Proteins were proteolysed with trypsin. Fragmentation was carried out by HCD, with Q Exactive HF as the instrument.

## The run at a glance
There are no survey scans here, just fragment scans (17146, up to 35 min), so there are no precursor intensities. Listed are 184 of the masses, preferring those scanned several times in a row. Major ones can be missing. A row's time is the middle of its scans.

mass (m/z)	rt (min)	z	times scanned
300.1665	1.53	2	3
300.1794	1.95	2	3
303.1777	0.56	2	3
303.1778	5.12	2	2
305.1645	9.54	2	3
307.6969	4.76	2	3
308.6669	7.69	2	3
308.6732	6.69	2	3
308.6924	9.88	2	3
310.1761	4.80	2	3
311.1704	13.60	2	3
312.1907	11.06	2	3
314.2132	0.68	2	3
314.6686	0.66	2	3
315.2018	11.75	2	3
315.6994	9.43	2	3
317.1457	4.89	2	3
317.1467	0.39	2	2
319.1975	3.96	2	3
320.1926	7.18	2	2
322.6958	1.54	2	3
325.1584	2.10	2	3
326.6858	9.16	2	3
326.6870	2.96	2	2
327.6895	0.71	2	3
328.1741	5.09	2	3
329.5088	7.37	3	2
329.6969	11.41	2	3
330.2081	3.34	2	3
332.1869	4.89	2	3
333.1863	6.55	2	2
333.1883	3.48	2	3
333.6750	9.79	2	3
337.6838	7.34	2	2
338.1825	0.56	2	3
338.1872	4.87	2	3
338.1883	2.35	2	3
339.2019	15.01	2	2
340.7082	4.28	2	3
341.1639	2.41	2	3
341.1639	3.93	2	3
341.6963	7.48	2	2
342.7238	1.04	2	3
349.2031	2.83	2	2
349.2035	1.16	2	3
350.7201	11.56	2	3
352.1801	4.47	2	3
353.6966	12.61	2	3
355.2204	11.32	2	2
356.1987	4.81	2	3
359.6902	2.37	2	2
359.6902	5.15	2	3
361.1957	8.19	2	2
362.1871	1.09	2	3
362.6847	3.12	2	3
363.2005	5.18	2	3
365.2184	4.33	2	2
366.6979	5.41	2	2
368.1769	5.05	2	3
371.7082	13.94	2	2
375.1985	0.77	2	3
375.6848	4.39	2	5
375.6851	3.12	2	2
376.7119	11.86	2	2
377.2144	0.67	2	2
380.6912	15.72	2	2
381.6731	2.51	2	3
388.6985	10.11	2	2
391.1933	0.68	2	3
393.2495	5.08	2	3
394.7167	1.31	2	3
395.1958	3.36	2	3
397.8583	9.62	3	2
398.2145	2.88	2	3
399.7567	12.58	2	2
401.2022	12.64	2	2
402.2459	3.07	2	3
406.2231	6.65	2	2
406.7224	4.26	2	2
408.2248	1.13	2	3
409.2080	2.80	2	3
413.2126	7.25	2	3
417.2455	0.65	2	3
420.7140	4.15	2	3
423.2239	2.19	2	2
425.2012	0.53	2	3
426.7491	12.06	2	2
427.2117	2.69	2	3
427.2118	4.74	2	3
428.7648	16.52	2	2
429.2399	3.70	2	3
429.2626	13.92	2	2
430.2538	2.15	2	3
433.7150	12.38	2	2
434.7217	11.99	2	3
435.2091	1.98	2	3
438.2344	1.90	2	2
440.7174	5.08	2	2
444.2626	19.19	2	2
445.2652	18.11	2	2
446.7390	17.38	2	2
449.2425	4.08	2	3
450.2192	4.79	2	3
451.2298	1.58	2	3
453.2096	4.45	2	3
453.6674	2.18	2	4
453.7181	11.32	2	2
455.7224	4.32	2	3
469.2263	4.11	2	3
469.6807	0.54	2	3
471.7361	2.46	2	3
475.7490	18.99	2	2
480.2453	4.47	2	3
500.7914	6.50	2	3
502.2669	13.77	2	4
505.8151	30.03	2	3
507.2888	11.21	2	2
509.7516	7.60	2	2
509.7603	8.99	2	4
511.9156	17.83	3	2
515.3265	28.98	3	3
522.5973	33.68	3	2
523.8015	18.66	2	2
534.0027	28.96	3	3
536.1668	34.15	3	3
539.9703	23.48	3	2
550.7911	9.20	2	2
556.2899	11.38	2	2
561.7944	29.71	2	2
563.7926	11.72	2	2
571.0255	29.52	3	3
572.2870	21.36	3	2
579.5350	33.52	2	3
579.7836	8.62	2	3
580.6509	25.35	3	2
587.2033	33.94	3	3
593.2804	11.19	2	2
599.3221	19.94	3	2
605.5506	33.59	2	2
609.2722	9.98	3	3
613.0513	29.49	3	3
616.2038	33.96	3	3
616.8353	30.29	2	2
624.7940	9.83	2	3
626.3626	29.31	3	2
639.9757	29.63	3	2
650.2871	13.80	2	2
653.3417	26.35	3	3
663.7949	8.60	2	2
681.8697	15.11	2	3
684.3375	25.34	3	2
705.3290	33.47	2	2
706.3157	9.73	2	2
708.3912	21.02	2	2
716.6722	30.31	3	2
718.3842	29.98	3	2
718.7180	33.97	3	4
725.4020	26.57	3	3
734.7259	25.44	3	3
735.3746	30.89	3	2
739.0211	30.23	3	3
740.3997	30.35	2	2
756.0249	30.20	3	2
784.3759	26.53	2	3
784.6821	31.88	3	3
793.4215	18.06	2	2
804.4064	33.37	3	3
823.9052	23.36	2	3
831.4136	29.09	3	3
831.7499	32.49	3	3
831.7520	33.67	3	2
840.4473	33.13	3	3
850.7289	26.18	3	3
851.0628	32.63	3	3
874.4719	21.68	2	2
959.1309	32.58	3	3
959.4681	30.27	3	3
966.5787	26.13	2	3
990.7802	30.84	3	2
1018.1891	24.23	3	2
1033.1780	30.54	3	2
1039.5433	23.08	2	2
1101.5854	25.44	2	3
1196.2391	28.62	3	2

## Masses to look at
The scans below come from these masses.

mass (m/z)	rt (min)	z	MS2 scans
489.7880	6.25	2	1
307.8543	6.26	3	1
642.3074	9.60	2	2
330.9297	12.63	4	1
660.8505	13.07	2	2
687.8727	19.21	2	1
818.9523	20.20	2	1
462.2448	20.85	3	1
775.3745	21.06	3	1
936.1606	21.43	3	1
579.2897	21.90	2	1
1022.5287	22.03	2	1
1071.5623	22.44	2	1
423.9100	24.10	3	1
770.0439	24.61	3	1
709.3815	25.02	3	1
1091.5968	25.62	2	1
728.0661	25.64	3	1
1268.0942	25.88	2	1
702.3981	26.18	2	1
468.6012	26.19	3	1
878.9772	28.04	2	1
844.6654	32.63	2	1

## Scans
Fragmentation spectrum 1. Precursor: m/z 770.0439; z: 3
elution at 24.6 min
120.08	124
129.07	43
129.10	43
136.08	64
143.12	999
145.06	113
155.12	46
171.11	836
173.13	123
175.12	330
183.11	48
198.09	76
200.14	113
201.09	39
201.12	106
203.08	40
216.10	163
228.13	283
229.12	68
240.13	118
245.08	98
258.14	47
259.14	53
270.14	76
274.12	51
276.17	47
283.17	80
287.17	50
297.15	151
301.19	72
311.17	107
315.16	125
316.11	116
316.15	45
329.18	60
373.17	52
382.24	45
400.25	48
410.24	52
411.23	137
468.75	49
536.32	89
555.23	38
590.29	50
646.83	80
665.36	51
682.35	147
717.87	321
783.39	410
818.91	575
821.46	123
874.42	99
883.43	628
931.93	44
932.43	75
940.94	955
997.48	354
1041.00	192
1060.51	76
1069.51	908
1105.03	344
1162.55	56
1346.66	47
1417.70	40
Peptide call: VAGSLDEAMAALNEDREFLTR
Confidence: 99%
Ions assigned:
* 175.12 = y1 +R
* 276.17 = y2 +T
* 536.32 = y4 +FL
* 665.36 = y5 +E
* 821.46 = y6 +R
* 411.23 = y6^2
* 468.75 = y7^2 +D
* 590.29 = y9^2 +NE
* 646.83 = y10^2 +L
* 682.35 = y11^2 +A
* 717.87 = y12^2 +A
* 783.39 = y13^2 +M
* 818.91 = y14^2 +A
* 883.43 = y15^2 +E
* 940.94 = y16^2 +D
* 997.48 = y17^2 +L
* 1041.00 = y18^2 +S
* 1069.51 = y19^2 +G
* 1105.03 = y20^2 +A
* 171.11 = b2 +VA
* 228.13 = b3 +G
* 315.16 = b4 +S
* 259.14 = y2-NH3
* 1162.55 = y9-NH3
* 1346.66 = y11-NH3
* 1417.70 = y12-NH3
* 874.42 = y15-H2O^2
* 931.93 = y16-H2O^2
* 932.43 = y16-NH3^2
* 1060.51 = y19-H2O^2
* 297.15 = b4-H2O
* 410.24 = b5-H2O
* 143.12 = a2
* 200.14 = a3
* 287.17 = a4
* 129.07 = internal-AG
* 145.06 = internal-GS
* 173.13 = internal-SL-CO
* 183.11 = internal-SL-H2O
* 198.09 = internal-AGS-H2O
* 201.09 = internal-EA
* 201.12 = internal-SL
* 203.08 = internal-AM
* 216.10 = internal-AGS
* 229.12 = internal-LD
* 240.13 = internal-GSL-H2O
* 245.08 = internal-DE
* 258.14 = internal-GSL
* 274.12 = internal-AMA
* 316.11 = internal-DEA
* 316.15 = internal-SLD
* 329.18 = internal-AGSL
* 373.17 = internal-GSLD
* 120.08 = imm F

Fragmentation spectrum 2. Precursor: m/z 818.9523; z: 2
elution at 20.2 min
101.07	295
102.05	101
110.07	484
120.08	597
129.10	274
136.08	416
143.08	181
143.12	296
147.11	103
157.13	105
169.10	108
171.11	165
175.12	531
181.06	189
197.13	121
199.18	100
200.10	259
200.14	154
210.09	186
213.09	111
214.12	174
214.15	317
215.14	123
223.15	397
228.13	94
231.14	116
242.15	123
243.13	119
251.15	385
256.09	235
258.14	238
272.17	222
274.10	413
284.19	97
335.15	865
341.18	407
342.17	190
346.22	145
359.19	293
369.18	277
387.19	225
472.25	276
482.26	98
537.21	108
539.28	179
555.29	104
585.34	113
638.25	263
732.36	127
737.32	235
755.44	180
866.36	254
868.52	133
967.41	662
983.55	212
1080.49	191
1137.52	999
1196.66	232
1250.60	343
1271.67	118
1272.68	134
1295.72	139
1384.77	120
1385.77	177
Peptide call: AAAQVNVDLGLLPAER
Confidence: 99%
Ions assigned:
* 175.12 = y1 +R
* 472.25 = y4 +PAE
* 585.34 = y5 +L
* 755.44 = y7 +GL
* 868.52 = y8 +L
* 983.55 = y9 +D
* 1196.66 = y11 +NV
* 1295.72 = y12 +V
* 143.08 = b2 +AA
* 214.12 = b3 +A
* 342.17 = b4 +Q
* 555.29 = b6 +VN
* 101.07 = imm Q
* 102.05 = imm E

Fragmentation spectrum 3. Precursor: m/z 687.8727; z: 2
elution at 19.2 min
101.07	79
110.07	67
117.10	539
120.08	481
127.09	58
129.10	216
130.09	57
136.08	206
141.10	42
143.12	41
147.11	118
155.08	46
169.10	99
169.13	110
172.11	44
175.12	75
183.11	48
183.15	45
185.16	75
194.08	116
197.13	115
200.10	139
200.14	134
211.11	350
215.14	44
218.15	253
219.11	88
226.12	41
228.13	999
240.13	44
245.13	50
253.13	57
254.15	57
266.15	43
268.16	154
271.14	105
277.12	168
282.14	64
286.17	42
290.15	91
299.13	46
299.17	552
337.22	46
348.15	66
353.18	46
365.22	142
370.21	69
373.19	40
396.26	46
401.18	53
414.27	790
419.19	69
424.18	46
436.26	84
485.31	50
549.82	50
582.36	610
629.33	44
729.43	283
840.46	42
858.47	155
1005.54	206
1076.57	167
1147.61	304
Peptide call: VQAAFEFPAPVAK
Confidence: 99%
Ions assigned:
* 147.11 = y1 +K
* 218.15 = y2 +A
* 414.27 = y4 +PV
* 485.31 = y5 +A
* 582.36 = y6 +P
* 729.43 = y7 +F
* 365.22 = y7^2
* 858.47 = y8 +E
* 1005.54 = y9 +F
* 1076.57 = y10 +A
* 1147.61 = y11 +A
* 228.13 = b2 +VQ
* 299.17 = b3 +A
* 370.21 = b4 +A
* 129.10 = y1-H2O
* 130.09 = y1-NH3
* 840.46 = y8-H2O
* 629.33 = y12-H2O^2
* 211.11 = b2-NH3
* 282.14 = b3-NH3
* 353.18 = b4-NH3
* 200.14 = a2
* 141.10 = internal-PA-CO
* 169.10 = internal-PA
* 169.13 = internal-PV-CO
* 172.11 = internal-QA-CO
* 197.13 = internal-PV
* 200.10 = internal-QA
* 219.11 = internal-AF
* 245.13 = internal-FP
* 266.15 = internal-PAP
* 268.16 = internal-APV
* 271.14 = internal-QAA
* 277.12 = internal-FE
* 290.15 = internal-AAF
* 348.15 = internal-AFE
* 419.19 = internal-AAFE
* 424.18 = internal-FEF
* 436.26 = internal-PAPVA
* 101.07 = imm Q
* 120.08 = imm F

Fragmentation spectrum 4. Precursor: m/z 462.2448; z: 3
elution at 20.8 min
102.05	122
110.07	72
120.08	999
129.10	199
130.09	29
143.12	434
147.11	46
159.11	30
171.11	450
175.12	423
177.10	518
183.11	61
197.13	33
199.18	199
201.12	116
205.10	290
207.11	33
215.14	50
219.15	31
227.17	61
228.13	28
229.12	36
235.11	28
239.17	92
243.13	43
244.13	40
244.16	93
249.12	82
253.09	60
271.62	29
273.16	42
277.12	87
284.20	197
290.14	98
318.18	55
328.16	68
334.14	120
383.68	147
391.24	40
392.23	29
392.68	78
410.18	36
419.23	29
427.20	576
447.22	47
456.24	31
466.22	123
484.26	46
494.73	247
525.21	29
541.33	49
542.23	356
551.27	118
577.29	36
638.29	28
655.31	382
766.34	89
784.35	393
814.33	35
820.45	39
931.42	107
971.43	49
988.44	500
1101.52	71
Peptide call: LGLLGFEIDHDR
Confidence: 99%
Ions assigned:
* 175.12 = y1 +R
* 290.14 = y2 +D
* 427.20 = y3 +H
* 542.23 = y4 +D
* 271.62 = y4^2
* 655.31 = y5 +I
* 328.16 = y5^2
* 784.35 = y6 +E
* 392.68 = y6^2
* 931.42 = y7 +F
* 466.22 = y7^2
* 988.44 = y8 +G
* 494.73 = y8^2
* 1101.52 = y9 +L
* 551.27 = y9^2
* 171.11 = b2 +LG
* 284.20 = b3 +L
* 410.18 = y3-NH3
* 525.21 = y4-NH3
* 638.29 = y5-NH3
* 766.34 = y6-H2O
* 383.68 = y6-H2O^2
* 143.12 = a2
* 456.24 = prec-H2O^3
* 177.10 = internal-GF-CO
* 199.18 = internal-LL-CO
* 201.12 = internal-ID-CO
* 205.10 = internal-GF
* 215.14 = internal-EI-CO
* 227.17 = internal-LL
* 229.12 = internal-ID
* 243.13 = internal-EI
* 249.12 = internal-FE-CO
* 253.09 = internal-DH
* 277.12 = internal-FE
* 318.18 = internal-LGF
* 334.14 = internal-GFE
* 447.22 = internal-LGFE
* 102.05 = imm E
* 110.07 = imm H
* 120.08 = imm F

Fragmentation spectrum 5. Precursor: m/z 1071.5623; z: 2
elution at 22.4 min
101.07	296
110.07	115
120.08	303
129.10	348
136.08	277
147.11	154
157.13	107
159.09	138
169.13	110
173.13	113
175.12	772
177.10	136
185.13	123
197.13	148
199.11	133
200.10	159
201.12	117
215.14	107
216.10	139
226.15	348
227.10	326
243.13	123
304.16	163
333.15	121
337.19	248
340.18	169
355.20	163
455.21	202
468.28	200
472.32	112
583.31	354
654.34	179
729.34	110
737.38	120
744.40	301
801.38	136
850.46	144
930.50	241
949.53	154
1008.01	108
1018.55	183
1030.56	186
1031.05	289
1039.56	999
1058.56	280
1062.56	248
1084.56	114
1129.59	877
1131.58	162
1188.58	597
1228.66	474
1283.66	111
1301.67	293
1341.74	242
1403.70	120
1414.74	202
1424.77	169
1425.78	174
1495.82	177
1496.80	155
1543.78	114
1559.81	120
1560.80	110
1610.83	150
Peptide call: KPELDAM(ox)LVAQSVAQQLER
Confidence: 99%
Ions assigned:
* 175.12 = y1 +R
* 304.16 = y2 +E
* 744.40 = y6
* 930.50 = y8 +SV
* 1058.56 = y9 +Q
* 1129.59 = y10 +A
* 1228.66 = y11 +V
* 1341.74 = y12 +L
* 1559.81 = y14 +AM(ox)
* 226.15 = b2 +KP
* 355.20 = b3 +E
* 468.28 = b4 +L
* 583.31 = b5 +D
* 654.34 = b6 +A
* 801.38 = b7 +M(ox)
* 1084.56 = b10 +LVA
* 1424.77 = y13-CH4SO
* 1495.82 = y14-CH4SO
* 1610.83 = y15-CH4SO
* 337.19 = b3-H2O
* 737.38 = b7-CH4SO
* 850.46 = b8-CH4SO
* 949.53 = b9-CH4SO
* 1039.56 = prec-CH4SO^2
* 1062.56 = prec-H2O^2
* 340.18 = internal-PEL
* 455.21 = internal-PELD
* 101.07 = imm Q
* 1425.78 = y13-CH4SO isotope

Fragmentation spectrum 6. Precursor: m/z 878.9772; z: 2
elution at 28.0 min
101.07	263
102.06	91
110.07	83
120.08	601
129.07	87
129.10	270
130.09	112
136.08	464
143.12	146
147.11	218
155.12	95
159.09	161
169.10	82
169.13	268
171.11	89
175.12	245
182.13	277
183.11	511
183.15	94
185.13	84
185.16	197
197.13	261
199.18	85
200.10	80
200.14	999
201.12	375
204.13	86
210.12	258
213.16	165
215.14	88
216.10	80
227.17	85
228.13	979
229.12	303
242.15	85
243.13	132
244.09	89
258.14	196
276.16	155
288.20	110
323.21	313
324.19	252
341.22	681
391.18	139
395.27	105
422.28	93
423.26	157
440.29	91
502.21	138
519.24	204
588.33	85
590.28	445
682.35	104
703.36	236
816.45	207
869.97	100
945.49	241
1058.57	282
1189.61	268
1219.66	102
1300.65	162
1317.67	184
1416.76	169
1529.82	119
Peptide call: QVLVQMLELLAQDEK
Confidence: 99%
Ions assigned:
* 147.11 = y1 +K
* 276.16 = y2 +E
* 391.18 = y3 +D
* 519.24 = y4 +Q
* 590.28 = y5 +A
* 703.36 = y6 +L
* 816.45 = y7 +L
* 945.49 = y8 +E
* 1058.57 = y9 +L
* 1189.61 = y10 +M
* 1317.67 = y11 +Q
* 1529.82 = y13 +LV
* 228.13 = b2 +QV
* 341.22 = b3 +L
* 440.29 = b4 +V
* 129.10 = y1-H2O
* 130.09 = y1-NH3
* 258.14 = y2-H2O
* 502.21 = y4-NH3
* 1300.65 = y11-NH3
* 210.12 = b2-H2O
* 323.21 = b3-H2O
* 324.19 = b3-NH3
* 422.28 = b4-H2O
* 423.26 = b4-NH3
* 682.35 = b6-NH3
* 101.07 = a1
* 200.14 = a2
* 869.97 = prec-H2O^2
* 185.13 = internal-LA
* 185.16 = internal-VL-CO
* 199.18 = internal-LL-CO
* 200.10 = internal-AQ
* 213.16 = internal-VL
* 215.14 = internal-LE-CO
* 216.10 = internal-QD-CO
* 227.17 = internal-LL
* 243.13 = internal-LE
* 244.09 = internal-QD
* 102.06 = imm E

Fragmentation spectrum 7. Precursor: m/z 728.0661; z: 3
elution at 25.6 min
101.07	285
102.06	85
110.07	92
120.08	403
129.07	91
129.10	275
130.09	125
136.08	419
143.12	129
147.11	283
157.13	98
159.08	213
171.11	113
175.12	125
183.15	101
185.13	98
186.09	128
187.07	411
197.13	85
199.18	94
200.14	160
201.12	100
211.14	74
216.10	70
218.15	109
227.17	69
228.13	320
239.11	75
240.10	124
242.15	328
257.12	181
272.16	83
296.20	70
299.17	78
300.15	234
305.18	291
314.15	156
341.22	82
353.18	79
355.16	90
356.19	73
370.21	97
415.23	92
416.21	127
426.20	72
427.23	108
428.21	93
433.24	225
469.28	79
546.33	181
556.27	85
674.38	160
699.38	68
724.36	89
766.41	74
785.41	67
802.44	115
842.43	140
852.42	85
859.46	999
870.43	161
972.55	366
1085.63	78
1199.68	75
Peptide call: DALQQSVGALNLLGQQIQSAK
Confidence: 99%
Ions assigned:
* 147.11 = y1 +K
* 218.15 = y2 +A
* 305.18 = y3 +S
* 433.24 = y4 +Q
* 546.33 = y5 +I
* 674.38 = y6 +Q
* 802.44 = y7 +Q
* 859.46 = y8 +G
* 972.55 = y9 +L
* 1085.63 = y10 +L
* 1199.68 = y11 +N
* 187.07 = b2 +DA
* 300.15 = b3 +L
* 428.21 = b4 +Q
* 556.27 = b5 +Q
* 870.43 = b9
* 129.10 = y1-H2O
* 130.09 = y1-NH3
* 200.14 = y2-H2O
* 201.12 = y2-NH3
* 415.23 = y4-H2O
* 416.21 = y4-NH3
* 785.41 = y7-NH3
* 842.43 = y8-NH3
* 724.36 = b7-H2O
* 852.42 = b9-H2O
* 159.08 = a2
* 272.16 = a3
* 129.07 = internal-GA
* 143.12 = internal-LG-CO
* 157.13 = internal-AL-CO
* 171.11 = internal-LG
* 185.13 = internal-AL
* 186.09 = internal-GQ
* 199.18 = internal-LL-CO
* 216.10 = internal-QS
* 227.17 = internal-LL
* 228.13 = internal-LN
* 242.15 = internal-LQ
* 257.12 = internal-QQ
* 299.17 = internal-ALN
* 314.15 = internal-GQQ
* 341.22 = internal-LNL
* 356.19 = internal-GALN
* 370.21 = internal-LQQ
* 427.23 = internal-LGQQ
* 101.07 = imm Q

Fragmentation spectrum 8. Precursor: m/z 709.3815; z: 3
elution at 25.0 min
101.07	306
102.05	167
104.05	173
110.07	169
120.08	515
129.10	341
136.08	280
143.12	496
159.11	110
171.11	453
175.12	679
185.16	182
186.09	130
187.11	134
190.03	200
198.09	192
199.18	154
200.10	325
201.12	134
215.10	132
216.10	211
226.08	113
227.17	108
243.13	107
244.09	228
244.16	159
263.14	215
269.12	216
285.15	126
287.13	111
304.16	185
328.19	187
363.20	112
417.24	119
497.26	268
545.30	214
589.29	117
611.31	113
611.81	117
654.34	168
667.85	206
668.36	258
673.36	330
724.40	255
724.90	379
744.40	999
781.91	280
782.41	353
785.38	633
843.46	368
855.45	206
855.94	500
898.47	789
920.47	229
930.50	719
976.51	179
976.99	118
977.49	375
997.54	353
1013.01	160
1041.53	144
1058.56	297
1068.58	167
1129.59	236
Relative to scan 5, this peptide measures about 15.99 Da lighter. Recurring here: that scan's b6, y1, y2, y6, y8, y9 and y10. Moved by the same mass: scan 5's b7 to 785.38, b10 to 1068.58.
Peptide call: KPELDAMLVAQSVAQQLER
Confidence: 99%
Ions assigned:
* 175.12 = y1 +R
* 304.16 = y2 +E
* 417.24 = y3 +L
* 545.30 = y4 +Q
* 673.36 = y5 +Q
* 744.40 = y6 +A
* 843.46 = y7 +V
* 930.50 = y8 +S
* 1058.56 = y9 +Q
* 1129.59 = y10 +A
* 654.34 = b6
* 785.38 = b7 +M
* 898.47 = b8 +L
* 997.54 = b9 +V
* 1068.58 = b10 +A
* 855.45 = b16^2
* 976.51 = b18^2 +LE
* 287.13 = y2-NH3
* 1041.53 = y9-NH3
* 782.41 = b15-H2O^2
* 143.12 = internal-VA-CO
* 159.11 = internal-SV-CO
* 171.11 = internal-VA
* 187.11 = internal-SV
* 198.09 = internal-QS-H2O
* 200.10 = internal-AQ
* 216.10 = internal-QS
* 243.13 = internal-EL
* 101.07 = imm Q
* 102.05 = imm E
* 104.05 = imm M

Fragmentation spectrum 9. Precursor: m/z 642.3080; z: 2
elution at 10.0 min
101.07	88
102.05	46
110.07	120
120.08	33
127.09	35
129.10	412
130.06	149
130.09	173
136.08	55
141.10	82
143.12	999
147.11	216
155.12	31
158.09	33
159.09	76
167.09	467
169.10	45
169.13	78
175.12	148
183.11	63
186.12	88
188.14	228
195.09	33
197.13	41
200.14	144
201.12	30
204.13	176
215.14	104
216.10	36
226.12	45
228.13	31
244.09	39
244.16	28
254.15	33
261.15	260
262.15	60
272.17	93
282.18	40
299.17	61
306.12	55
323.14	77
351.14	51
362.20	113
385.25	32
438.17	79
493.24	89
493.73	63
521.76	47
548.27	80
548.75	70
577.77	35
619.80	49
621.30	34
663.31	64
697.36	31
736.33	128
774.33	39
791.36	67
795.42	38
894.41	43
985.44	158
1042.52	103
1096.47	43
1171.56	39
Peptide call: none found

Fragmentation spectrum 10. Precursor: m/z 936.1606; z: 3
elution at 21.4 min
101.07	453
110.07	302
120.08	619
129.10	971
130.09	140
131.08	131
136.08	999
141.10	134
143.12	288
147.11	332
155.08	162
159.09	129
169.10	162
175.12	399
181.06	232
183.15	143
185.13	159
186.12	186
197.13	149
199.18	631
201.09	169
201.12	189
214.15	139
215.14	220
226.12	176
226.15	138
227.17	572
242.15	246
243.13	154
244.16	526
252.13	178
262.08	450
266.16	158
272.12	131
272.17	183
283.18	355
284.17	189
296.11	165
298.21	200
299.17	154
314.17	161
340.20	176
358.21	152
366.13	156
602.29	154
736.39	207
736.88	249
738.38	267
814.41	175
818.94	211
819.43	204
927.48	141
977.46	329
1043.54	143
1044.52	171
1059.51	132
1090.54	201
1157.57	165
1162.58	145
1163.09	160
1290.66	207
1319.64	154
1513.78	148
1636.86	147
Peptide call: LLAEAGYGPGKPLTFSLLYNTSDLHK with an M+1 precursor
Confidence: 90%
Ions assigned:
* 147.11 = y1 +K
* 284.17 = y2 +H
* 814.41 = y7
* 977.46 = y8 +Y
* 1090.54 = y9 +L
* 1290.66 = y11 +SL
* 227.17 = b2 +LL
* 298.21 = b3 +A
* 129.10 = y1-H2O
* 130.09 = y1-NH3
* 266.16 = y2-H2O
* 199.18 = a2
* 272.12 = internal-AEA
* 283.18 = internal-PGK
* 314.17 = internal-LAE
* 340.20 = internal-GPGK
* 110.07 = imm H
* 120.08 = imm F
* 136.08 = imm Y

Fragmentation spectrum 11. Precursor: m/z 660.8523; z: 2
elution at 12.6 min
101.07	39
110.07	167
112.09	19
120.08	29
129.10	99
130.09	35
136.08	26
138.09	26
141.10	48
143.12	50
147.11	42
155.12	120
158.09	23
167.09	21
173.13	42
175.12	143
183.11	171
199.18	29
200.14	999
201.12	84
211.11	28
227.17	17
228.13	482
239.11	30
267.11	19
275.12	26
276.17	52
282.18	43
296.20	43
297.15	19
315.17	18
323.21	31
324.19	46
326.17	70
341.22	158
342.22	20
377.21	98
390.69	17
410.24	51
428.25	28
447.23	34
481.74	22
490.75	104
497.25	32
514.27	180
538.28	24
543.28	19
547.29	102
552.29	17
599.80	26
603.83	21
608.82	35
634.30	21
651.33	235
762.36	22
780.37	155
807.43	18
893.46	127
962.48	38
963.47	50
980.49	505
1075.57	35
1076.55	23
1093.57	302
Peptide call: NLLSLEHHTTR
Confidence: 99%
Ions assigned:
* 175.12 = y1 +R
* 276.17 = y2 +T
* 377.21 = y3 +T
* 514.27 = y4 +H
* 651.33 = y5 +H
* 326.17 = y5^2
* 780.37 = y6 +E
* 390.69 = y6^2
* 893.46 = y7 +L
* 447.23 = y7^2
* 980.49 = y8 +S
* 490.75 = y8^2
* 1093.57 = y9 +L
* 547.29 = y9^2
* 603.83 = y10^2 +L
* 228.13 = b2 +NL
* 341.22 = b3 +L
* 428.25 = b4 +S
* 807.43 = b7 +LEH
* 158.09 = y1-NH3
* 497.25 = y4-NH3
* 634.30 = y5-NH3
* 762.36 = y6-H2O
* 962.48 = y8-H2O
* 963.47 = y8-NH3
* 481.74 = y8-H2O^2
* 1075.57 = y9-H2O
* 1076.55 = y9-NH3
* 538.28 = y9-H2O^2
* 211.11 = b2-NH3
* 323.21 = b3-H2O
* 324.19 = b3-NH3
* 410.24 = b4-H2O
* 200.14 = a2
* 173.13 = internal-LS-CO
* 183.11 = internal-LS-H2O
* 199.18 = internal-LL-CO
* 201.12 = internal-LS
* 227.17 = internal-LL
* 239.11 = internal-HT
* 267.11 = internal-EH
* 275.12 = internal-HH
* 110.07 = imm H
* 112.09 = imm R-NH3

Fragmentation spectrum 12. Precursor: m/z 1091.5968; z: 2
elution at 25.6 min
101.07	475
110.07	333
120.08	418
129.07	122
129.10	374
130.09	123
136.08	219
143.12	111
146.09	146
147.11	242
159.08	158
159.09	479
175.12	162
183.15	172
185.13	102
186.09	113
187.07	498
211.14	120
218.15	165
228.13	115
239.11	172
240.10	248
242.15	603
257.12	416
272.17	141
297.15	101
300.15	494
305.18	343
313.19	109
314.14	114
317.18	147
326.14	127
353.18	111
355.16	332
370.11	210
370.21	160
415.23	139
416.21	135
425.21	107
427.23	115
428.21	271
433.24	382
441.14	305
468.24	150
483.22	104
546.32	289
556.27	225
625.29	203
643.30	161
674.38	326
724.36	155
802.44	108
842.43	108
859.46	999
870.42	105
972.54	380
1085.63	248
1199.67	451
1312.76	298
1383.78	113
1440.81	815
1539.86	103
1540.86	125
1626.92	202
Same neutral mass as scan 7, in a different charge state and at about the same time. Recurring here: that scan's y4, y5, y6, y7, y8, y9, y10 and y11.
Peptide call: DALQQSVGALNLLGQQIQSAK
Confidence: 99%
Ions assigned:
* 147.11 = y1 +K
* 218.15 = y2 +A
* 305.18 = y3 +S
* 433.24 = y4 +Q
* 546.32 = y5 +I
* 674.38 = y6 +Q
* 802.44 = y7 +Q
* 859.46 = y8 +G
* 972.54 = y9 +L
* 1085.63 = y10 +L
* 1199.67 = y11 +N
* 1312.76 = y12 +L
* 1383.78 = y13 +A
* 1440.81 = y14 +G
* 1539.86 = y15 +V
* 1626.92 = y16 +S
* 187.07 = b2 +DA
* 300.15 = b3 +L
* 428.21 = b4 +Q
* 556.27 = b5 +Q
* 643.30 = b6 +S
* 870.42 = b9 +VGA
* 129.10 = y1-H2O
* 130.09 = y1-NH3
* 415.23 = y4-H2O
* 416.21 = y4-NH3
* 842.43 = y8-NH3
* 625.29 = b6-H2O
* 724.36 = b7-H2O
* 159.08 = a2
* 129.07 = internal-GA
* 185.13 = internal-AL
* 186.09 = internal-GQ
* 228.13 = internal-LN
* 242.15 = internal-LQ
* 257.12 = internal-QQ
* 313.19 = internal-ALQ
* 314.14 = internal-GQQ
* 427.23 = internal-LGQQ
* 101.07 = imm Q
* 1540.86 = y15 isotope

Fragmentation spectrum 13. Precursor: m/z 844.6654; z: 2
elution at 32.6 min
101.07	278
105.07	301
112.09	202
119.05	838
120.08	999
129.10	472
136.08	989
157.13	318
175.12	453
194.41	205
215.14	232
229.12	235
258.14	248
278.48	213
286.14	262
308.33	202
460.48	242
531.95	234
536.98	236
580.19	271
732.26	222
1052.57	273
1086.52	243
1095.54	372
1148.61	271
Peptide call: unassigned

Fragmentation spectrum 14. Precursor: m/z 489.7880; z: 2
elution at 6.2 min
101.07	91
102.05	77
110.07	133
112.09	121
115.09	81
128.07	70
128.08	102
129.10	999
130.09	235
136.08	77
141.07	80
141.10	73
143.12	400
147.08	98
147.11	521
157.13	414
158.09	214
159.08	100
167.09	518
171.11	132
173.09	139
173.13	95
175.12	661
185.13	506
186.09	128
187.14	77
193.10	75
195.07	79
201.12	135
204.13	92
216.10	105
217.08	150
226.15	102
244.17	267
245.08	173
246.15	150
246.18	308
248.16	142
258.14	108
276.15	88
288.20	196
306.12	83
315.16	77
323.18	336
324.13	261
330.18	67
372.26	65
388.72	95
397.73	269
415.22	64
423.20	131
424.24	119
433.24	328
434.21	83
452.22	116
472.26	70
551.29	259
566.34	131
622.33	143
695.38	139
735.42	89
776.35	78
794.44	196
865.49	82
Peptide call: LAVEH(cam)KPK
Confidence: 75%
Ions assigned:
* 147.11 = y1 +K
* 244.17 = y2 +P
* 372.26 = y3 +K
* 566.34 = y4 +H(cam)
* 695.38 = y5 +E
* 794.44 = y6 +V
* 397.73 = y6^2
* 865.49 = y7 +A
* 433.24 = y7^2
* 185.13 = b2 +LA
* 735.42 = b6
* 129.10 = y1-H2O
* 130.09 = y1-NH3
* 226.15 = y2-H2O
* 388.72 = y6-H2O^2
* 424.24 = y7-H2O^2
* 157.13 = a2
* 423.20 = internal-VEH(cam)
* 434.21 = internal-EH(cam)K-H2O
* 452.22 = internal-EH(cam)K
* 551.29 = internal-VEH(cam)K
* 102.05 = imm E
* 110.07 = imm H

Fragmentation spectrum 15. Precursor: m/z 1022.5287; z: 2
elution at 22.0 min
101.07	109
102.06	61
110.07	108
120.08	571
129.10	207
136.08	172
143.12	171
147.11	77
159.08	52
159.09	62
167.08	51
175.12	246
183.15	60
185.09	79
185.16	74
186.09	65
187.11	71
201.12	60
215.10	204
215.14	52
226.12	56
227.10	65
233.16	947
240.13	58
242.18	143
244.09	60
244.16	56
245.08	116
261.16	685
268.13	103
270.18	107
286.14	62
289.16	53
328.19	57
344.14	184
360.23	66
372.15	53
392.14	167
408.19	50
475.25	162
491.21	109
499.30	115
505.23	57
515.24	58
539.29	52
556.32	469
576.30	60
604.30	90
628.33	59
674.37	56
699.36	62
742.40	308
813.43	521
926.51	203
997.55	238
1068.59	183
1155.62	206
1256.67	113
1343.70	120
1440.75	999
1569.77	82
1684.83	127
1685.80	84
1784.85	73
Peptide call: FIVDEPSTSAAIAWGPINR
Confidence: 99%
Ions assigned:
* 175.12 = y1 +R
* 289.16 = y2 +N
* 499.30 = y4 +PI
* 556.32 = y5 +G
* 742.40 = y6 +W
* 813.43 = y7 +A
* 926.51 = y8 +I
* 997.55 = y9 +A
* 1068.59 = y10 +A
* 1155.62 = y11 +S
* 1256.67 = y12 +T
* 1343.70 = y13 +S
* 1440.75 = y14 +P
* 1569.77 = y15 +E
* 1684.83 = y16 +D
* 261.16 = b2 +FI
* 360.23 = b3 +V
* 475.25 = b4 +D
* 604.30 = b5 +E
* 539.29 = y5-NH3
* 233.16 = a2
* 576.30 = a5
* 159.08 = internal-SA
* 167.08 = internal-PS-H2O
* 185.09 = internal-PS
* 187.11 = internal-VD-CO
* 215.10 = internal-VD
* 227.10 = internal-EP
* 245.08 = internal-DE
* 268.13 = internal-PST-H2O
* 286.14 = internal-PST
* 328.19 = internal-IVD
* 344.14 = internal-VDE
* 515.24 = internal-PSTSAA
* 102.06 = imm E
* 120.08 = imm F
* 159.09 = imm W

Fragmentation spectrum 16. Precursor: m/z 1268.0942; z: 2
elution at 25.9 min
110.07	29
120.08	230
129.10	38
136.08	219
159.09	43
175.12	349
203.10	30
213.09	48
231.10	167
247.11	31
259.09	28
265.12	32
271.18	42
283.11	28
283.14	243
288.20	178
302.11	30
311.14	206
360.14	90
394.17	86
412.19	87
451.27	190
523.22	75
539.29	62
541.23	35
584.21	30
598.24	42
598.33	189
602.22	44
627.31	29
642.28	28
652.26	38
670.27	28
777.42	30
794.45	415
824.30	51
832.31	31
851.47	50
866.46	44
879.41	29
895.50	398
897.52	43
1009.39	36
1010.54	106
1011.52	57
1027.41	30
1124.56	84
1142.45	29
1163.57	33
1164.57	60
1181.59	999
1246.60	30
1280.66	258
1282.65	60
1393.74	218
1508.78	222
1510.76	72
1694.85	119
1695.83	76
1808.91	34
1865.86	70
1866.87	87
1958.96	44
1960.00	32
Peptide call: FYTEEGNWDLVGNDTPVFYLR
Confidence: 99%
Ions assigned:
* 175.12 = y1 +R
* 288.20 = y2 +L
* 451.27 = y3 +Y
* 598.33 = y4 +F
* 794.45 = y6 +PV
* 895.50 = y7 +T
* 1124.56 = y9 +ND
* 1181.59 = y10 +G
* 1280.66 = y11 +V
* 1393.74 = y12 +L
* 1508.78 = y13 +D
* 1694.85 = y14 +W
* 1808.91 = y15 +N
* 311.14 = b2 +FY
* 412.19 = b3 +T
* 541.23 = b4 +E
* 670.27 = b5 +E
* 1027.41 = b8 +GNW
* 1142.45 = b9 +D
* 271.18 = y2-NH3
* 777.42 = y6-NH3
* 1163.57 = y10-H2O
* 1164.57 = y10-NH3
* 394.17 = b3-H2O
* 523.22 = b4-H2O
* 652.26 = b5-H2O
* 824.30 = b7-NH3
* 1009.39 = b8-H2O
* 283.14 = a2
* 642.28 = a5
* 203.10 = internal-TE-CO
* 213.09 = internal-TE-H2O
* 231.10 = internal-TE
* 247.11 = internal-YT-H2O
* 259.09 = internal-EE
* 265.12 = internal-YT
* 302.11 = internal-WD
* 360.14 = internal-TEE
* 120.08 = imm F
* 136.08 = imm Y
* 159.09 = imm W

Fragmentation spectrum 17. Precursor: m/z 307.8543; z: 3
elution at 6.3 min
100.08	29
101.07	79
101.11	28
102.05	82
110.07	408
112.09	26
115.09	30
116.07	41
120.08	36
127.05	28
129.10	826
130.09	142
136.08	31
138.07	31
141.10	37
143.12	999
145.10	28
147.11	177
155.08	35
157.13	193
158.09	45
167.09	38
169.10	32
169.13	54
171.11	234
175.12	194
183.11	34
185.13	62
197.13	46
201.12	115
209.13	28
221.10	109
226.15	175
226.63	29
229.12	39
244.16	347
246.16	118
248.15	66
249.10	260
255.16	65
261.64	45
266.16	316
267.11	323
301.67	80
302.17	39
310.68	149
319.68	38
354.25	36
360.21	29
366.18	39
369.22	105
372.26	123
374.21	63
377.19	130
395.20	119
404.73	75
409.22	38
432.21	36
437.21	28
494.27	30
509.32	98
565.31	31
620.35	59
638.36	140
Peptide call: LAVEHKPK
Confidence: 99%
Ions assigned:
* 147.11 = y1 +K
* 244.16 = y2 +P
* 372.26 = y3 +K
* 509.32 = y4 +H
* 255.16 = y4^2
* 638.36 = y5 +E
* 319.68 = y5^2
* 369.22 = y6^2 +V
* 404.73 = y7^2 +A
* 185.13 = b2 +LA
* 129.10 = y1-H2O
* 130.09 = y1-NH3
* 226.15 = y2-H2O
* 354.25 = y3-H2O
* 620.35 = y5-H2O
* 310.68 = y5-H2O^2
* 360.21 = y6-H2O^2
* 157.13 = a2
* 366.18 = internal-VEH
* 377.19 = internal-EHK-H2O
* 395.20 = internal-EHK
* 437.21 = internal-AVEH
* 494.27 = internal-VEHK
* 101.11 = imm K
* 102.05 = imm E
* 110.07 = imm H

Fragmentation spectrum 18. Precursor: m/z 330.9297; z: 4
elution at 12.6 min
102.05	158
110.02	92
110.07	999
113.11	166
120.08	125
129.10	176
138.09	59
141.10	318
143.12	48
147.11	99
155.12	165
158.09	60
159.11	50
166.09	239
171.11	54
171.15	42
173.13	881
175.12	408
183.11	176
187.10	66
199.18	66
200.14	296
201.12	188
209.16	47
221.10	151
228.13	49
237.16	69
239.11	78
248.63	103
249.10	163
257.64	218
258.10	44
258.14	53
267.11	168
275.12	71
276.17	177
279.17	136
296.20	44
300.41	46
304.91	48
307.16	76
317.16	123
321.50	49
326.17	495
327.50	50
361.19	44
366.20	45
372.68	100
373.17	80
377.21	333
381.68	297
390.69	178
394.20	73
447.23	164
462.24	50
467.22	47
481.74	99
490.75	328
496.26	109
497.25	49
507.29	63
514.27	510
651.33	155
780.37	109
Same neutral mass as scan 11, in a different charge state and at about the same time. The peaks in common include scan 11's y3, y4, y5, y5^2, y6, y6^2, y7^2 and y8^2.
Peptide call: NLLSLEHHTTR
Confidence: 99%
Ions assigned:
* 175.12 = y1 +R
* 276.17 = y2 +T
* 377.21 = y3 +T
* 514.27 = y4 +H
* 257.64 = y4^2
* 651.33 = y5 +H
* 326.17 = y5^2
* 780.37 = y6 +E
* 390.69 = y6^2
* 447.23 = y7^2 +L
* 490.75 = y8^2 +S
* 327.50 = y8^3
* 228.13 = b2 +NL
* 158.09 = y1-NH3
* 496.26 = y4-H2O
* 248.63 = y4-H2O^2
* 317.16 = y5-H2O^2
* 381.68 = y6-H2O^2
* 481.74 = y8-H2O^2
* 200.14 = a2
* 173.13 = internal-LS-CO
* 183.11 = internal-LS-H2O
* 201.12 = internal-LS
* 221.10 = internal-HT-H2O
* 239.11 = internal-HT
* 249.10 = internal-EH-H2O
* 267.11 = internal-EH
* 275.12 = internal-HH
* 467.22 = internal-SLEH
* 102.05 = imm E
* 110.07 = imm H

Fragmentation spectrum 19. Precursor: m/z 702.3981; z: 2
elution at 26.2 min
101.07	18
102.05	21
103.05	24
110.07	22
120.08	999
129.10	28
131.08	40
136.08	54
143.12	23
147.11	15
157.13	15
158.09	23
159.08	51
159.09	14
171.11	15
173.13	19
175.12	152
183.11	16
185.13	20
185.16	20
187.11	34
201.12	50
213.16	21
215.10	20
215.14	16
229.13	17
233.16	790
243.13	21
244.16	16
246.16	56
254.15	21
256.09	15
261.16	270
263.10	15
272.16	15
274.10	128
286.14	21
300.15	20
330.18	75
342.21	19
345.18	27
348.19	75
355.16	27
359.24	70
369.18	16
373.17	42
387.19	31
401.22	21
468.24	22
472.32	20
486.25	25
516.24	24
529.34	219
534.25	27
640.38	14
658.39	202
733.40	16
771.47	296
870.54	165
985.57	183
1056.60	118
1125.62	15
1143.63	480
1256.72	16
Peptide call: FLSADVLEAVLAR
Confidence: 55%
Not ruled out: FLSADVLEGILAR, probability 30%
Ions assigned (top candidate):
* 175.12 = y1 +R
* 246.16 = y2 +A
* 359.24 = y3 +L
* 529.34 = y5 +AV
* 658.39 = y6 +E
* 771.47 = y7 +L
* 870.54 = y8 +V
* 985.57 = y9 +D
* 1056.60 = y10 +A
* 1143.63 = y11 +S
* 1256.72 = y12 +L
* 261.16 = b2 +FL
* 348.19 = b3 +S
* 534.25 = b5 +AD
* 158.09 = y1-NH3
* 229.13 = y2-NH3
* 342.21 = y3-NH3
* 1125.62 = y11-H2O
* 330.18 = b3-H2O
* 401.22 = b4-H2O
* 516.24 = b5-H2O
* 233.16 = a2
* 131.08 = internal-SA-CO
* 143.12 = internal-AV-CO
* 157.13 = internal-LA-CO
* 159.08 = internal-SA
* 171.11 = internal-AV
* 173.13 = internal-LS-CO
* 183.11 = internal-LS-H2O
* 185.13 = internal-LA
* 185.16 = internal-VL-CO
* 187.11 = internal-DV-CO
* 201.12 = internal-LS
* 213.16 = internal-VL
* 215.10 = internal-DV
* 215.14 = internal-LE-CO
* 243.13 = internal-LE
* 254.15 = internal-LSA-H2O
* 256.09 = internal-SAD-H2O
* 272.16 = internal-LSA
* 274.10 = internal-SAD
* 286.14 = internal-ADV
* 300.15 = internal-EAV
* 373.17 = internal-SADV
* 387.19 = internal-LSAD
* 102.05 = imm E
* 120.08 = imm F

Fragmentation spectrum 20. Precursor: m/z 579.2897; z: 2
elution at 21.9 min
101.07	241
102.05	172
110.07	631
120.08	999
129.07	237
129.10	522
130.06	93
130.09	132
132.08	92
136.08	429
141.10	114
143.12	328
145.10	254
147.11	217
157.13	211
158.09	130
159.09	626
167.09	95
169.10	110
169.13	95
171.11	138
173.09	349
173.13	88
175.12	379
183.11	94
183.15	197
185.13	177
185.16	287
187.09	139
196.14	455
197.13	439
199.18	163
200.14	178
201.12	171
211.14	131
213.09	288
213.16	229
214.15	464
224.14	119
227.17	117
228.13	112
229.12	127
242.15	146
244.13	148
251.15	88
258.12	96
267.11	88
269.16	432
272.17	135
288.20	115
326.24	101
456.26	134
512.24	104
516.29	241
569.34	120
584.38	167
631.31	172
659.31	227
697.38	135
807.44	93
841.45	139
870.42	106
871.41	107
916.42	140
Peptide call: QIAWFNEHL
Confidence: 98%
Ions assigned:
* 269.16 = y2 +HL
* 512.24 = y4 +NE
* 659.31 = y5 +F
* 916.42 = y7 +AW
* 242.15 = b2 +QI
* 251.15 = y2-H2O
* 224.14 = b2-H2O
* 871.41 = b7-H2O
* 101.07 = a1
* 214.15 = a2
* 102.05 = imm E
* 110.07 = imm H
* 120.08 = imm F
* 159.09 = imm W

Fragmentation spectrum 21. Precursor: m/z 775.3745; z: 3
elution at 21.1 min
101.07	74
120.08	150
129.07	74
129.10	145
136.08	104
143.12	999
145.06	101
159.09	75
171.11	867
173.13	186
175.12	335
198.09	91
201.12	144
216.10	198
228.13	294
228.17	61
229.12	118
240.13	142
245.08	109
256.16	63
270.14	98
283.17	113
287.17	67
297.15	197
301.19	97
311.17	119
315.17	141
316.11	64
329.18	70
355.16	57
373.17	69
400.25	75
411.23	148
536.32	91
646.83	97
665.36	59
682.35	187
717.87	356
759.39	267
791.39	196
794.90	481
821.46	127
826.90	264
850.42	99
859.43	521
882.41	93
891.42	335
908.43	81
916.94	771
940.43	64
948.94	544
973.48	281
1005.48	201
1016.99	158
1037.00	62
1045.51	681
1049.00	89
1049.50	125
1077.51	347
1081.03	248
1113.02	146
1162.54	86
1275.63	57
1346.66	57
Against scan 1, the neutral mass is about 15.99 Da heavier. Recurring here: that scan's y1, y4, y5, y6, y6^2, y10^2, y11^2 and y12^2. Moved by the same mass, divided by the ion's charge: scan 1's y13^2 to 791.39, y14^2 to 826.90, y15^2 to 891.42, y16^2 to 948.94, y17^2 to 1005.48.
Peptide call: VAGSLDEAM(ox)AALNEDREFLTR
Confidence: 99%
Ions assigned:
* 175.12 = y1 +R
* 536.32 = y4 +FLT
* 665.36 = y5 +E
* 821.46 = y6 +R
* 411.23 = y6^2
* 646.83 = y10^2
* 682.35 = y11^2 +A
* 717.87 = y12^2 +A
* 791.39 = y13^2 +M(ox)
* 826.90 = y14^2 +A
* 891.42 = y15^2 +E
* 948.94 = y16^2 +D
* 1005.48 = y17^2 +L
* 1049.00 = y18^2 +S
* 1077.51 = y19^2 +G
* 1113.02 = y20^2 +A
* 171.11 = b2 +VA
* 228.13 = b3 +G
* 315.17 = b4 +S
* 1162.54 = y9-NH3
* 1275.63 = y10-NH3
* 1346.66 = y11-NH3
* 759.39 = y13-CH4SO^2
* 794.90 = y14-CH4SO^2
* 859.43 = y15-CH4SO^2
* 882.41 = y15-H2O^2
* 916.94 = y16-CH4SO^2
* 940.43 = y16-NH3^2
* 973.48 = y17-CH4SO^2
* 1016.99 = y18-CH4SO^2
* 1045.51 = y19-CH4SO^2
* 1081.03 = y20-CH4SO^2
* 297.15 = b4-H2O
* 143.12 = a2
* 287.17 = a4
* 101.07 = internal-AG-CO
* 129.07 = internal-AG
* 145.06 = internal-GS
* 173.13 = internal-SL-CO
* 198.09 = internal-AGS-H2O
* 201.12 = internal-SL
* 216.10 = internal-AGS
* 229.12 = internal-LD
* 245.08 = internal-DE
* 256.16 = internal-AAL
* 316.11 = internal-DEA
* 329.18 = internal-AGSL
* 373.17 = internal-GSLD
* 120.08 = imm F
* 1049.50 = y18^2 isotope

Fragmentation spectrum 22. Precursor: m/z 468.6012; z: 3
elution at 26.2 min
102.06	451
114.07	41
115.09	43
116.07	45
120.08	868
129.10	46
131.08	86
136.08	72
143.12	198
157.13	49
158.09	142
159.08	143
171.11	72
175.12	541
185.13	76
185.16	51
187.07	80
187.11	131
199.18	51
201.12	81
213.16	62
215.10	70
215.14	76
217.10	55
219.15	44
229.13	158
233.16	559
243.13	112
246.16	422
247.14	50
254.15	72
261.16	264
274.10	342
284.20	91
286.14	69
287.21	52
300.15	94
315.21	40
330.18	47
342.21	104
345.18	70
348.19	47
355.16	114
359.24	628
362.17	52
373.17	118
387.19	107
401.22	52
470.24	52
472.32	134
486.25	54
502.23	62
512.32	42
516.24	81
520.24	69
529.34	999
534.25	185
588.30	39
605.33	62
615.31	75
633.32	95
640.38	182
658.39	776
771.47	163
Peptide call: FLSADVLEGILAR
Confidence: 70%
Not ruled out: FLSADVLEAVLAR, probability 25%
Ions assigned (top candidate):
* 175.12 = y1 +R
* 246.16 = y2 +A
* 359.24 = y3 +L
* 472.32 = y4 +I
* 529.34 = y5 +G
* 658.39 = y6 +E
* 771.47 = y7 +L
* 261.16 = b2 +FL
* 348.19 = b3 +S
* 534.25 = b5 +AD
* 633.32 = b6 +V
* 158.09 = y1-NH3
* 229.13 = y2-NH3
* 342.21 = y3-NH3
* 512.32 = y5-NH3
* 640.38 = y6-H2O
* 330.18 = b3-H2O
* 401.22 = b4-H2O
* 516.24 = b5-H2O
* 615.31 = b6-H2O
* 233.16 = a2
* 605.33 = a6
* 131.08 = internal-SA-CO
* 143.12 = internal-GI-CO
* 157.13 = internal-LA-CO
* 159.08 = internal-SA
* 171.11 = internal-GI
* 185.13 = internal-LA
* 185.16 = internal-VL-CO
* 187.07 = internal-AD
* 187.11 = internal-DV-CO
* 201.12 = internal-LS
* 213.16 = internal-VL
* 215.10 = internal-DV
* 215.14 = internal-LE-CO
* 243.13 = internal-LE
* 274.10 = internal-SAD
* 284.20 = internal-GIL
* 286.14 = internal-ADV
* 300.15 = internal-LEG
* 373.17 = internal-SADV
* 387.19 = internal-LSAD
* 102.06 = imm E
* 120.08 = imm F

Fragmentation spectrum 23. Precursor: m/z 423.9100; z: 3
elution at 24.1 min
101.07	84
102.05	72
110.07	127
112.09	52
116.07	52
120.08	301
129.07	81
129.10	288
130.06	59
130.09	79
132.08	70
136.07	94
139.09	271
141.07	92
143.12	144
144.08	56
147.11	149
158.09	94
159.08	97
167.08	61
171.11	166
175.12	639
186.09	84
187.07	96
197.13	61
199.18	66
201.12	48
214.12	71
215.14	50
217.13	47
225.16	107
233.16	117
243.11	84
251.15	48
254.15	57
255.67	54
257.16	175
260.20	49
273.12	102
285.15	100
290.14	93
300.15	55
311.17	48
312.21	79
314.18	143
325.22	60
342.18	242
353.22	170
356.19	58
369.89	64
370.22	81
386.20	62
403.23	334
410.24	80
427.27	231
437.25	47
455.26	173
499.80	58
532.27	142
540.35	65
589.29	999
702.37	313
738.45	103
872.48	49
Peptide call: AGGVIGILGELDR
Confidence: 99%
Ions assigned:
* 175.12 = y1 +R
* 290.14 = y2 +D
* 403.23 = y3 +L
* 532.27 = y4 +E
* 589.29 = y5 +G
* 702.37 = y6 +L
* 872.48 = y8 +GI
* 129.07 = b2 +AG
* 186.09 = b3 +G
* 285.15 = b4 +V
* 455.26 = b6 +IG
* 738.45 = b9 +ILG
* 273.12 = y2-NH3
* 386.20 = y3-NH3
* 437.25 = b6-H2O
* 101.07 = a2
* 158.09 = a3
* 257.16 = a4
* 427.27 = a6
* 143.12 = internal-IG-CO
* 159.08 = internal-GE-CO
* 171.11 = internal-IG
* 187.07 = internal-GE
* 214.12 = internal-GGV
* 300.15 = internal-LGE
* 102.05 = imm E
* 112.09 = imm R-NH3

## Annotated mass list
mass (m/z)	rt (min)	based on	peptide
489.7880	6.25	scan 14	LAVEH(cam)KPK (uncertain)
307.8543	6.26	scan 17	LAVEHKPK
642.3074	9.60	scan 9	no label
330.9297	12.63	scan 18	NLLSLEHHTTR
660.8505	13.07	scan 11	NLLSLEHHTTR
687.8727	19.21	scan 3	VQAAFEFPAPVAK
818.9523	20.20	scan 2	AAAQVNVDLGLLPAER
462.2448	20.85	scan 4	LGLLGFEIDHDR
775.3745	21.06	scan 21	VAGSLDEAM(ox)AALNEDREFLTR
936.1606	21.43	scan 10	LLAEAGYGPGKPLTFSLLYNTSDLHK with an M+1 precursor
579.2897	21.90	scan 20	QIAWFNEHL
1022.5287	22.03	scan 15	FIVDEPSTSAAIAWGPINR
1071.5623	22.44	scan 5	KPELDAM(ox)LVAQSVAQQLER
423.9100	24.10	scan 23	AGGVIGILGELDR
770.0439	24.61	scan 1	VAGSLDEAMAALNEDREFLTR
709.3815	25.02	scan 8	KPELDAMLVAQSVAQQLER
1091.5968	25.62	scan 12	DALQQSVGALNLLGQQIQSAK
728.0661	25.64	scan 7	DALQQSVGALNLLGQQIQSAK
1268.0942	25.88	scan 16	FYTEEGNWDLVGNDTPVFYLR
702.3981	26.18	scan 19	FLSADVLEAVLAR (uncertain)
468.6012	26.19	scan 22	FLSADVLEGILAR (uncertain)
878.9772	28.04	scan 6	QVLVQMLELLAQDEK
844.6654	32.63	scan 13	no label